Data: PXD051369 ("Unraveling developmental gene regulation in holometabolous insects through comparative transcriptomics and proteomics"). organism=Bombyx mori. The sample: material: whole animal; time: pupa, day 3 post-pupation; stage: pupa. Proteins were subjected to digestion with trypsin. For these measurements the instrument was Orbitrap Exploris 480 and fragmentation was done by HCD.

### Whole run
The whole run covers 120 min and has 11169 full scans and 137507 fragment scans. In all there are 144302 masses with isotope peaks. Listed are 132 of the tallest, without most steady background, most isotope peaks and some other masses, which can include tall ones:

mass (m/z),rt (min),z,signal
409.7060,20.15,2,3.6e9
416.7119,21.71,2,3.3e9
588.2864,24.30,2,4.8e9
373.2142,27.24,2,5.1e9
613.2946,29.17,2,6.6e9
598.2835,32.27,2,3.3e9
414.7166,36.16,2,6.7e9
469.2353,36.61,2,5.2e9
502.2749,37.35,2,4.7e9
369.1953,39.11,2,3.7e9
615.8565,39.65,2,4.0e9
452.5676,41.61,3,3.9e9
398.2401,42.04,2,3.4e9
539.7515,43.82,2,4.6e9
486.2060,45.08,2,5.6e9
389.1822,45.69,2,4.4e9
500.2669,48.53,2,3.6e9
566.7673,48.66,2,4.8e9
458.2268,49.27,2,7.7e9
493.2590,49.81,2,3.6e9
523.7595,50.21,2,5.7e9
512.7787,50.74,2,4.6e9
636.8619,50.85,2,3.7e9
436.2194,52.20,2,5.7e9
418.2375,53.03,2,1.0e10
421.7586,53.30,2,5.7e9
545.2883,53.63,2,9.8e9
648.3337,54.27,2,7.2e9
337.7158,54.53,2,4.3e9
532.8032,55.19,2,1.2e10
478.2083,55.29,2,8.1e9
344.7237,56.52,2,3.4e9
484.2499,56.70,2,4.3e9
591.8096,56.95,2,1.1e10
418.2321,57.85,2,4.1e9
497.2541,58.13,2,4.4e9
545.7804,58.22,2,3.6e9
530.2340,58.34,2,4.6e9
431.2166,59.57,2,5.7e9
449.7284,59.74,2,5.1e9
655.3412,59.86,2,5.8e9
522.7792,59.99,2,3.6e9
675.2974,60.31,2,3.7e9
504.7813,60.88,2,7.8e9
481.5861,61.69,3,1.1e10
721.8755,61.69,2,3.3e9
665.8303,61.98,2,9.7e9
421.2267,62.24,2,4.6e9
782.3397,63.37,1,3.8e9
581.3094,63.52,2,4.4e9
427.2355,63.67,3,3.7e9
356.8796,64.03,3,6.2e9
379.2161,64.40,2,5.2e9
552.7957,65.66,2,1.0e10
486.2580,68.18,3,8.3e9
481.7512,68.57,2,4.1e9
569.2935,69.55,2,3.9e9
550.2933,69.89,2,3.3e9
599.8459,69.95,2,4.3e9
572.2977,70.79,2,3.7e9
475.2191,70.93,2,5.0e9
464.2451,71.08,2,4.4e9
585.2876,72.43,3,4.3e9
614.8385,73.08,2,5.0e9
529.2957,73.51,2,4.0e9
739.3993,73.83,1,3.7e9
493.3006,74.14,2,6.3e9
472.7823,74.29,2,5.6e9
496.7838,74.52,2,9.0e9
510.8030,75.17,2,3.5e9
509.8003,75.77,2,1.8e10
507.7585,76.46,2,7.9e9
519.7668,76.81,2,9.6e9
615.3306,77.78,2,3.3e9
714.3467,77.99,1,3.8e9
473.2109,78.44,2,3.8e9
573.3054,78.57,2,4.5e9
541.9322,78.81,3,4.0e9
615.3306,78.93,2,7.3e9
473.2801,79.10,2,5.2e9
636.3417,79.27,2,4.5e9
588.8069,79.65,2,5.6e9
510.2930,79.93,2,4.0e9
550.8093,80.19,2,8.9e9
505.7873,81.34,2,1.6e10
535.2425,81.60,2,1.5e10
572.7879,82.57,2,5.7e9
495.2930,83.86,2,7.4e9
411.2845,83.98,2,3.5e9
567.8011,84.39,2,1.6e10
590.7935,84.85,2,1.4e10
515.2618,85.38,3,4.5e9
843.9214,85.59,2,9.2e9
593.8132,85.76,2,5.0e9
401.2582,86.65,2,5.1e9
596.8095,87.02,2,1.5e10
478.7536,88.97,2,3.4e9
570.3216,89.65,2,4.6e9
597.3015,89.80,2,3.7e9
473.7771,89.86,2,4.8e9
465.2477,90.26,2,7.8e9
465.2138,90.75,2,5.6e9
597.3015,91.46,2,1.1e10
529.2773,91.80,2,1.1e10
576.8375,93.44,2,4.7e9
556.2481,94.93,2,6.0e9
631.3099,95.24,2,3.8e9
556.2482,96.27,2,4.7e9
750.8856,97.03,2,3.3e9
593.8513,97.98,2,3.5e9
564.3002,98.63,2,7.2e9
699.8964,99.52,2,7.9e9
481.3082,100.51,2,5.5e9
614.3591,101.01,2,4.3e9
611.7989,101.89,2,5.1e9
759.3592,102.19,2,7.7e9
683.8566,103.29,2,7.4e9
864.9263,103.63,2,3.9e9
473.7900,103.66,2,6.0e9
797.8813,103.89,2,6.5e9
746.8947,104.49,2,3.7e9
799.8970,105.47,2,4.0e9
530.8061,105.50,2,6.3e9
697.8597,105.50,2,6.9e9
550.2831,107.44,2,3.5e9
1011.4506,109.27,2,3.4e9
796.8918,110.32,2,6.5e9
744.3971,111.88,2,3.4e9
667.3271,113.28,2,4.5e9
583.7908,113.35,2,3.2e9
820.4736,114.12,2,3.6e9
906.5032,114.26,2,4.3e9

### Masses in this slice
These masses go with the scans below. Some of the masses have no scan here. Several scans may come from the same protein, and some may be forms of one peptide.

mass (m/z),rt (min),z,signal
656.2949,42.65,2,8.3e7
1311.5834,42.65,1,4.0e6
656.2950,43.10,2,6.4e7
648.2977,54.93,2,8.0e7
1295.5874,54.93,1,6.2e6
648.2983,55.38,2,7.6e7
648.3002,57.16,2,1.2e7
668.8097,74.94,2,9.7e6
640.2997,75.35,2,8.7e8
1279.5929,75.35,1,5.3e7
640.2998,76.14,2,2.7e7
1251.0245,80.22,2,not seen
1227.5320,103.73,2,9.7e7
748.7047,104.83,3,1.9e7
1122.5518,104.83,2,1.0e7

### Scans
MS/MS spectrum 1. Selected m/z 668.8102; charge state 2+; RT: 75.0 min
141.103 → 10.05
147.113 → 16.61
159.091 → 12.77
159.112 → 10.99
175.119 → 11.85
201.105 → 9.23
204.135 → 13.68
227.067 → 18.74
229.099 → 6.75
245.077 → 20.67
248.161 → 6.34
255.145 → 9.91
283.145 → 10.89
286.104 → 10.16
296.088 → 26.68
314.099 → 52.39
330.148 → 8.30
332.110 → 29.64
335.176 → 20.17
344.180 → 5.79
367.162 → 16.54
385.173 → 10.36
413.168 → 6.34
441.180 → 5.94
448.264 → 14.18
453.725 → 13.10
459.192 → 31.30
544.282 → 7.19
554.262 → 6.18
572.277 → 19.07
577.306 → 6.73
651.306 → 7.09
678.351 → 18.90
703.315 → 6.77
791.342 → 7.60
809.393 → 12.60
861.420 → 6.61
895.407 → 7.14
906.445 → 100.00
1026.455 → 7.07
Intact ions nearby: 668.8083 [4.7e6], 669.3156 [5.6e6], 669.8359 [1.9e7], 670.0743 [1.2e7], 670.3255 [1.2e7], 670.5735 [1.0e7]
Proposed sequence: EDSVPMTEIMK(+57.02)
Assignment confidence: 45%
Alternatives: EDSVPMTEIM(+57.02)K 30%
From: Sex-specific storage-protein 2 (SP2, P20613), if the peptide is right
Identified fragments for the first candidate:
* 204.135 = y1
* 227.067 = b2-H2O
* 245.077 = b2
* 314.099 = b3-H2O
* 330.148 = int(PMT)
* 332.110 = b3
* 335.176 = y2
* 344.180 = int(TEI)
* 413.168 = b4-H2O
* 448.264 = y3
* 453.725 = y7^2
* 459.192 = int(PMTE)
* 572.277 = int(PMTEI)
* 577.306 = y4
* 678.351 = y5
* 703.315 = int(PMTEIM)
* 809.393 = y6
* 906.445 = y7

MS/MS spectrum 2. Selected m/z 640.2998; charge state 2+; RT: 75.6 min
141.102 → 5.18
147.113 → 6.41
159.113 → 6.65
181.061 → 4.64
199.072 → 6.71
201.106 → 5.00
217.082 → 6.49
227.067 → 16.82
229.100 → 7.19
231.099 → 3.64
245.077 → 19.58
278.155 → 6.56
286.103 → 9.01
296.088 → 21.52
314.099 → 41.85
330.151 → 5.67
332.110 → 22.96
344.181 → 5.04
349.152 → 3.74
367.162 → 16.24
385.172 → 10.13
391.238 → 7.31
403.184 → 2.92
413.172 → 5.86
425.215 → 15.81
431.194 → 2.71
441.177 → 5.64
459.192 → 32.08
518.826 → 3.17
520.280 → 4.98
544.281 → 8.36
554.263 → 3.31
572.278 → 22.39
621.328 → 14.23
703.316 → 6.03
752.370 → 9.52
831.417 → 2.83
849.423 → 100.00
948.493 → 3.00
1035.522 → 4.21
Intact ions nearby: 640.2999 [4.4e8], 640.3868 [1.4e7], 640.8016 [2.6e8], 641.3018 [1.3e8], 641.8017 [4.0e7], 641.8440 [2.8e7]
Proposed sequence: EDSVPMTEIMK
Assignment confidence: 99%
From: Sex-specific storage-protein 2 (SP2, P20613)
Identified fragments:
* 147.113 = y1
* 201.106 = int(PM-CO)
* 217.082 = a2
* 227.067 = b2-H2O
* 229.100 = int(PM)
* 231.099 = int(TE)
* 245.077 = b2
* 278.155 = y2
* 314.099 = b3-H2O
* 330.151 = int(PMT)
* 332.110 = b3
* 344.181 = int(TEI)
* 391.238 = y3
* 413.172 = b4-H2O
* 425.215 = y7^2
* 459.192 = int(PMTE)
* 520.280 = y4
* 572.278 = int(PMTEI)
* 621.328 = y5
* 703.316 = int(PMTEIM)
* 752.370 = y6
* 831.417 = y7-H2O
* 849.423 = y7
* 948.493 = y8
* 1035.522 = y9

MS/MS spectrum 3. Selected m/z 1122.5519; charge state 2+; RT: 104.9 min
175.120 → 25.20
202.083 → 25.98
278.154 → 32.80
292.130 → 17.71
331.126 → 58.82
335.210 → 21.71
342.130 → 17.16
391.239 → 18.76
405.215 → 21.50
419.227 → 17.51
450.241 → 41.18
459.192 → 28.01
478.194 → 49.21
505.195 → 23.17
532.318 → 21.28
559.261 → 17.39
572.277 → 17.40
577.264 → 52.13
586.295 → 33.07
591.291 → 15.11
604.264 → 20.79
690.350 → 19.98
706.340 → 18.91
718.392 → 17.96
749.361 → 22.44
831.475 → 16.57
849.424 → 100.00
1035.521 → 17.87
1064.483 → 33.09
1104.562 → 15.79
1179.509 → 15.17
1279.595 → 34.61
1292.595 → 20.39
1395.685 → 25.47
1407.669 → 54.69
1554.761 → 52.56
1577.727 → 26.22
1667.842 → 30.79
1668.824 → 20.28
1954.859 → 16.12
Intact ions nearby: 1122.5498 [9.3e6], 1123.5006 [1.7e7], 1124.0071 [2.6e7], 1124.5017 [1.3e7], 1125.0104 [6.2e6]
Compared with scan 2, this peptide measures about 964.50 Da heavier. Recurring here: that scan's y2, y3, y7 and y9.
Proposed sequence: SNEFVIFKEDSVPMTEIMK
Assignment confidence: 99%
From: Sex-specific storage-protein 2 (SP2, P20613)
Identified fragments:
* 202.083 = b2
* 278.154 = y2
* 331.126 = b3
* 391.239 = y3
* 405.215 = int(FKE)
* 459.192 = int(PMTE)
* 478.194 = b4
* 572.277 = int(PMTEI)
* 577.264 = b5
* 690.350 = b6
* 849.424 = y7
* 1035.521 = y9
* 1279.595 = y11
* 1395.685 = b12
* 1554.761 = y13
* 1667.842 = y14

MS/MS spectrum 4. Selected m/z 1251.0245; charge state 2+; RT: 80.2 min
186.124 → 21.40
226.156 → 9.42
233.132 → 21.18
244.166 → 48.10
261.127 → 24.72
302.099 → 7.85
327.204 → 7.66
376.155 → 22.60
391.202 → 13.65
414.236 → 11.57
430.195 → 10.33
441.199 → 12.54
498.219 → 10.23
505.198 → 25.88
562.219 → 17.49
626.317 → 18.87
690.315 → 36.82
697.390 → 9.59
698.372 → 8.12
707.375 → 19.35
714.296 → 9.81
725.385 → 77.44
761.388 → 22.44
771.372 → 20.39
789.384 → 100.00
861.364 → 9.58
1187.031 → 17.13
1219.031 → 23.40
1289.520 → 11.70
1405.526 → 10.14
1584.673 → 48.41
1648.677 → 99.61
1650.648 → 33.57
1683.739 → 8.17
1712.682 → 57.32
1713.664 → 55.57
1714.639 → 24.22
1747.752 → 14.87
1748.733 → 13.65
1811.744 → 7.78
Proposed sequence: M(+15.99)LDEGKVPFDMSEEFC(+57.02)YM(+31.99)PK
Assignment confidence: 25%
Alternatives: M(+15.99)LDEGKVPFDM(+31.99)SEEFC(+57.02)YMPK 15%
From: Sex-specific storage-protein 2 (SP2, P20613), if the peptide is right
Identified fragments for the first candidate:
* 226.156 = y2-H2O
* 233.132 = a2
* 244.166 = y2
* 261.127 = b2
* 302.099 = int(DEG)
* 376.155 = b3
* 414.236 = int(EGKV)
* 430.195 = int(DEGK)
* 441.199 = b4-CH4SO
* 498.219 = b5-CH4SO
* 505.198 = b4
* 562.219 = b5
* 626.317 = b6-CH4SO
* 690.315 = b6
* 725.385 = b7-CH4SO
* 761.388 = a7
* 771.372 = b7-H2O
* 789.384 = b7
* 1219.031 = precursor-CH4SO^2
* 1712.682 = y13
* 1811.744 = y14

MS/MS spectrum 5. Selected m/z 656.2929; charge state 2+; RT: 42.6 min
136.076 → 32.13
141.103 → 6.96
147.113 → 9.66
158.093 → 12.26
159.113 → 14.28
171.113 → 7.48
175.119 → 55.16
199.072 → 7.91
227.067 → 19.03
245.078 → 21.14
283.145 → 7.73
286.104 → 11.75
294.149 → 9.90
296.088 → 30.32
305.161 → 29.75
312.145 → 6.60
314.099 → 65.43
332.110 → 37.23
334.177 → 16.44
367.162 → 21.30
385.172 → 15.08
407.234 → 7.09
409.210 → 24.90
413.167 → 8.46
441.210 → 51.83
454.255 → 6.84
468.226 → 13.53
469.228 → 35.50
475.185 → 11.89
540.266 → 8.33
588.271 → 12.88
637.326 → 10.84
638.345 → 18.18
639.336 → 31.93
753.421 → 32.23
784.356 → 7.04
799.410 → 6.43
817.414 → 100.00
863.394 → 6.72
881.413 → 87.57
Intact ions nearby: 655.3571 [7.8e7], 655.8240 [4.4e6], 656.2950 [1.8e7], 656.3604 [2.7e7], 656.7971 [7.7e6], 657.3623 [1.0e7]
Relative to scan 2, this peptide measures about 31.99 Da heavier. Recurring here: scan 2's b2, b3 and y1. Moved by the same mass, divided by the ion's charge: that scan's y6 to 784.356, y7 to 881.413, y7^2 to 441.210.
Proposed sequence: EDSVPM(+15.99)TEIM(+15.99)K
Assignment confidence: 99%
From: Sex-specific storage-protein 2 (SP2, P20613)
Identified fragments:
* 147.113 = y1
* 227.067 = b2-H2O
* 245.078 = b2
* 294.149 = y2
* 314.099 = b3-H2O
* 332.110 = b3
* 407.234 = y3
* 409.210 = y7-CH4SO^2
* 413.167 = b4-H2O
* 441.210 = y7^2
* 475.185 = int(PM(+15.99)TE)
* 588.271 = int(PM(+15.99)TEI)
* 637.326 = y5
* 784.356 = y6
* 817.414 = y7-CH4SO
* 863.394 = y7-H2O
* 881.413 = y7

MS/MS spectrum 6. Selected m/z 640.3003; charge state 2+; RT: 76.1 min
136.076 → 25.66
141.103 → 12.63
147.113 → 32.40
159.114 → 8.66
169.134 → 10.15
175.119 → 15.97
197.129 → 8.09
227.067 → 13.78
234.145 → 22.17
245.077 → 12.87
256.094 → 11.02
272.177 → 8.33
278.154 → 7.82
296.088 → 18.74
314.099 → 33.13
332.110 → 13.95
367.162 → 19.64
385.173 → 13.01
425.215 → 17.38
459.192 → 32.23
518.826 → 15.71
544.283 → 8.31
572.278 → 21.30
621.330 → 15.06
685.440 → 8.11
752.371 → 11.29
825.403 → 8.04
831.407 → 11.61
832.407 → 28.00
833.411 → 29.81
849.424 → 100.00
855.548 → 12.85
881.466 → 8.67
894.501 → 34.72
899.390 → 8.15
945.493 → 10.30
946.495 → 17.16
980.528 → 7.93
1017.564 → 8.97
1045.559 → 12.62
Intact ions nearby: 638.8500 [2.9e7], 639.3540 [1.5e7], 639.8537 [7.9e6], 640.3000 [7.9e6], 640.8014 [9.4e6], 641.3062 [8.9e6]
The same precursor as scan 2. Shared peaks include scan 2's b2, b3, y1, y2, y5, y6, y7 and y7^2.
Proposed sequence: EDSVPMTEIMK
Assignment confidence: 99%
From: Sex-specific storage-protein 2 (SP2, P20613)
Identified fragments:
* 147.113 = y1
* 169.134 = int(VP-CO)
* 197.129 = int(VP)
* 227.067 = b2-H2O
* 245.077 = b2
* 278.154 = y2
* 314.099 = b3-H2O
* 332.110 = b3
* 425.215 = y7^2
* 459.192 = int(PMTE)
* 572.278 = int(PMTEI)
* 621.330 = y5
* 752.371 = y6
* 831.407 = y7-H2O
* 849.424 = y7

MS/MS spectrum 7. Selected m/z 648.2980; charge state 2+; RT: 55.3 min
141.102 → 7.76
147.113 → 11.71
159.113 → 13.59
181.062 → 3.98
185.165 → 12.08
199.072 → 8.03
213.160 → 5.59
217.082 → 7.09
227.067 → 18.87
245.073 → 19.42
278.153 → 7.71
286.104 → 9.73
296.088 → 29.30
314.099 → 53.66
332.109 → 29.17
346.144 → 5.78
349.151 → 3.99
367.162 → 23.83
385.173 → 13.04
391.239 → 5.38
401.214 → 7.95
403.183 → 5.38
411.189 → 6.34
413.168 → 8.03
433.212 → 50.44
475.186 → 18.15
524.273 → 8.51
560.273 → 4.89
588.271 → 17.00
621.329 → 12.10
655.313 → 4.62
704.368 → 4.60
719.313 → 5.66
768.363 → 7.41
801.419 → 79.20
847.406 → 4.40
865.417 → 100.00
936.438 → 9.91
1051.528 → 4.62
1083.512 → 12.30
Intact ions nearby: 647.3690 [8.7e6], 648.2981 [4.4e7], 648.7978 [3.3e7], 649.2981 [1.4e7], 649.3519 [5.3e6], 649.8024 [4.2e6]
Compared with scan 5, the neutral mass is about 15.99 Da lighter. The peaks in common include that scan's b3 and y1. Moved by the same mass: that scan's y2 to 278.153, y3 to 391.239, y5 to 621.329, y6 to 768.363, y7 to 865.417.
Proposed sequence: EDSVPM(+15.99)TEIMK
Assignment confidence: 99%
From: Sex-specific storage-protein 2 (SP2, P20613)
Identified fragments:
* 147.113 = y1
* 217.082 = a2
* 227.067 = b2-H2O
* 278.153 = y2
* 314.099 = b3-H2O
* 332.109 = b3
* 346.144 = int(PM(+15.99)T)
* 391.239 = y3
* 401.214 = y7-CH4SO^2
* 413.168 = b4-H2O
* 433.212 = y7^2
* 475.186 = int(PM(+15.99)TE)
* 588.271 = int(PM(+15.99)TEI)
* 621.329 = y5
* 704.368 = y6-CH4SO
* 719.313 = int(PM(+15.99)TEIM)
* 768.363 = y6
* 801.419 = y7-CH4SO
* 847.406 = y7-H2O
* 865.417 = y7

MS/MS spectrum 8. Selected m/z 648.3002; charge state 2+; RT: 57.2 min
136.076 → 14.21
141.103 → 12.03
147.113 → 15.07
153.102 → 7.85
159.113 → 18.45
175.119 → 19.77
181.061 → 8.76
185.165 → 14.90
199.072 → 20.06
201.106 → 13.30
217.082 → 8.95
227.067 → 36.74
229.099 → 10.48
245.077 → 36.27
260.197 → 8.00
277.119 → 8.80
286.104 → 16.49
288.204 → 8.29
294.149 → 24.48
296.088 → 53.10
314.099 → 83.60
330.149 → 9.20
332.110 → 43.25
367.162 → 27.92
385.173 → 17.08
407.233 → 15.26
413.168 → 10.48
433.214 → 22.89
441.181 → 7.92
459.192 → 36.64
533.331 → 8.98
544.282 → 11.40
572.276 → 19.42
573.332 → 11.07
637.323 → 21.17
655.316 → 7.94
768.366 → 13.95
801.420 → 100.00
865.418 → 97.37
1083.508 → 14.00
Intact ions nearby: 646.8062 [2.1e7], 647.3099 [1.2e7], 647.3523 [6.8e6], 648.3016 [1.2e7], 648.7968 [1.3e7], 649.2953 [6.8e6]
Same precursor as scan 7, but 2 min later. A modification may sit on another residue here, which would move the fragments between the two sites. Recurring here: that scan's b3, y1, y6, y7 and y7^2.
Proposed sequence: EDSVPMTEIM(+15.99)K
Assignment confidence: 99%
From: Sex-specific storage-protein 2 (SP2, P20613)
Identified fragments:
* 147.113 = y1
* 201.106 = int(PM-CO)
* 217.082 = a2
* 227.067 = b2-H2O
* 229.099 = int(PM)
* 245.077 = b2
* 277.119 = y2-NH3
* 294.149 = y2
* 314.099 = b3-H2O
* 330.149 = int(PMT)
* 332.110 = b3
* 407.233 = y3
* 413.168 = b4-H2O
* 433.214 = y7^2
* 459.192 = int(PMTE)
* 572.276 = int(PMTEI)
* 637.323 = y5
* 768.366 = y6
* 801.420 = y7-CH4SO
* 865.418 = y7

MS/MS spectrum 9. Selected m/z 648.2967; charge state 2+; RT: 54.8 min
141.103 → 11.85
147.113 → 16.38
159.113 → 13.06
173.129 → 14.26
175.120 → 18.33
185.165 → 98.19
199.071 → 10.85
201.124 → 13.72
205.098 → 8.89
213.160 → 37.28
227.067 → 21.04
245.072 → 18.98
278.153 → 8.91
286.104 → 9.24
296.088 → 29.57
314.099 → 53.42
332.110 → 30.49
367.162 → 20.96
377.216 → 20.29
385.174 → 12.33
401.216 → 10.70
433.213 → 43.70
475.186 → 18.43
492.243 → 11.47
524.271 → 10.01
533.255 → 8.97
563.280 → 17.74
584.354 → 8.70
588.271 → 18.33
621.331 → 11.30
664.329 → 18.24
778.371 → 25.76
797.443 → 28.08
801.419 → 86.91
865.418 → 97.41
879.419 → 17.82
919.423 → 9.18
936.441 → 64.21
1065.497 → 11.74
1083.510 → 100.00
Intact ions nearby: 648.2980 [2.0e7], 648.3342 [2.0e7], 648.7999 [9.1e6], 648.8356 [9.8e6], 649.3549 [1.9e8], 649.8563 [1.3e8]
The same precursor as scan 7. Recurring here: scan 7's b3, y1, y2, y5, y7 and y7^2.
Proposed sequence: EDSVPM(+15.99)TEIMK
Assignment confidence: 99%
From: Sex-specific storage-protein 2 (SP2, P20613)
Identified fragments:
* 147.113 = y1
* 227.067 = b2-H2O
* 278.153 = y2
* 314.099 = b3-H2O
* 332.110 = b3
* 401.216 = y7-CH4SO^2
* 433.213 = y7^2
* 475.186 = int(PM(+15.99)TE)
* 588.271 = int(PM(+15.99)TEI)
* 621.331 = y5
* 801.419 = y7-CH4SO
* 865.418 = y7
Probable second peptide in the scan: VIFGTNTADTTR (2+, m/z 648.33): y1 175.120, b2 213.160, y3 377.216, y4 492.243, y5 563.280, y6 664.329, y7 778.371, y8 879.419, y9 936.441, y10 1083.510

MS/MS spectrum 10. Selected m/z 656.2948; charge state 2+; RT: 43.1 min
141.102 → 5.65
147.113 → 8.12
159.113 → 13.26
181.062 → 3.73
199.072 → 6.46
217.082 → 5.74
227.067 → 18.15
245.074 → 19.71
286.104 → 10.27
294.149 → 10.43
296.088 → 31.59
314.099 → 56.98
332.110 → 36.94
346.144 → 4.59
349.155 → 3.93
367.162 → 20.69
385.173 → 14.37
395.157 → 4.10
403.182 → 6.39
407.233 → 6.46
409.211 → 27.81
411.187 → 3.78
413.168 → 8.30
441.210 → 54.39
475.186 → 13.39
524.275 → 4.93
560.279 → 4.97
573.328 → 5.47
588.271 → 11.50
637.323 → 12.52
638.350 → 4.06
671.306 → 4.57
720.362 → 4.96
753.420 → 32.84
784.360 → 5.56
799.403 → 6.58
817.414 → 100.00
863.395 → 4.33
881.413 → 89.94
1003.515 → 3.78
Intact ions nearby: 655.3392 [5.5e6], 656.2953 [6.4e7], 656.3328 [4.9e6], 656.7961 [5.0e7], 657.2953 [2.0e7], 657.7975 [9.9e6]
The same precursor as scan 5. Recurring here: that scan's b3, y1, y2, y3, y5, y6, y7 and y7^2.
Proposed sequence: EDSVPM(+15.99)TEIM(+15.99)K
Assignment confidence: 99%
From: Sex-specific storage-protein 2 (SP2, P20613)
Identified fragments:
* 147.113 = y1
* 217.082 = a2
* 227.067 = b2-H2O
* 294.149 = y2
* 314.099 = b3-H2O
* 332.110 = b3
* 346.144 = int(PM(+15.99)T)
* 407.233 = y3
* 409.211 = y7-CH4SO^2
* 413.168 = b4-H2O
* 441.210 = y7^2
* 475.186 = int(PM(+15.99)TE)
* 573.328 = y5-CH4SO
* 588.271 = int(PM(+15.99)TEI)
* 637.323 = y5
* 720.362 = y6-CH4SO
* 784.360 = y6
* 817.414 = y7-CH4SO
* 863.395 = y7-H2O
* 881.413 = y7
* 1003.515 = y9-CH4SO

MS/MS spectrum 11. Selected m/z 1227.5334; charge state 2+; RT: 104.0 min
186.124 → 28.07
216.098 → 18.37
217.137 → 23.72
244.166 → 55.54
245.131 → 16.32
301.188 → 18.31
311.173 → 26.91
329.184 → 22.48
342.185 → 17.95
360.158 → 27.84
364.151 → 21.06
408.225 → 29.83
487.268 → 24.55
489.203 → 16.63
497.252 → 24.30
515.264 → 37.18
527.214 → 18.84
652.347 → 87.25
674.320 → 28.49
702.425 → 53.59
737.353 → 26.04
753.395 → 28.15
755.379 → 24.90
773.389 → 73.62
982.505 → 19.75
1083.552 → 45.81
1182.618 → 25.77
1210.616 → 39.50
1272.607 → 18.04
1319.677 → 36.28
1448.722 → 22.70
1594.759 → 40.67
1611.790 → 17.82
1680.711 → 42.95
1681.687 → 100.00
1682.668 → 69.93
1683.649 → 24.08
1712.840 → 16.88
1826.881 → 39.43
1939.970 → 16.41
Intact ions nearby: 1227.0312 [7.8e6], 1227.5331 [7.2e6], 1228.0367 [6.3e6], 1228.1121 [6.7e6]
Proposed sequence: MLDEGKVPFDMSEEFC(+57.02)YMPK as its M+1 isotope
Assignment confidence: 90%
From: Sex-specific storage-protein 2 (SP2, P20613)
Identified fragments:
* 217.137 = a2
* 244.166 = y2
* 245.131 = b2
* 360.158 = b3
* 489.203 = b4
* 674.320 = b6
* 755.379 = b7-H2O
* 773.389 = b7

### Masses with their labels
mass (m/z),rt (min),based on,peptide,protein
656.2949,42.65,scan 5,EDSVPM(+15.99)TEIM(+15.99)K,SP2
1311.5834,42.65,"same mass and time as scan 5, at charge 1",EDSVPM(+15.99)TEIM(+15.99)K,SP2
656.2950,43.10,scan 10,EDSVPM(+15.99)TEIM(+15.99)K,SP2
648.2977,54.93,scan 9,EDSVPM(+15.99)TEIMK,SP2
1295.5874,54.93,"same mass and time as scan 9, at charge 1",EDSVPM(+15.99)TEIMK,SP2
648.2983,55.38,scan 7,EDSVPM(+15.99)TEIMK,SP2
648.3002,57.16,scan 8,EDSVPMTEIM(+15.99)K,SP2
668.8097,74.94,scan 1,EDSVPMTEIMK(+57.02) (only a guess),"SP2, if the peptide is right"
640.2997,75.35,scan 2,EDSVPMTEIMK,SP2
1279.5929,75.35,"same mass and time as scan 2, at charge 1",EDSVPMTEIMK,SP2
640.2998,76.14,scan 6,EDSVPMTEIMK,SP2
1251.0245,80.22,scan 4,M(+15.99)LDEGKVPFDMSEEFC(+57.02)YM(+31.99)PK (only a guess),"SP2, if the peptide is right"
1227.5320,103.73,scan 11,MLDEGKVPFDMSEEFC(+57.02)YMPK as its M+1 isotope,SP2
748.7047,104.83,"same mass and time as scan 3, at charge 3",SNEFVIFKEDSVPMTEIMK,SP2
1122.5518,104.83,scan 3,SNEFVIFKEDSVPMTEIMK,SP2

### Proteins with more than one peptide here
- Scans 2, 3, 5, 6, 7, 8, 9, 10 and 11: 3 peptides of Sex-specific storage-protein 2 (SP2, P20613). These scans cover residues 570-608 of its 704 residues. Scans 1 and 4 may belong here too.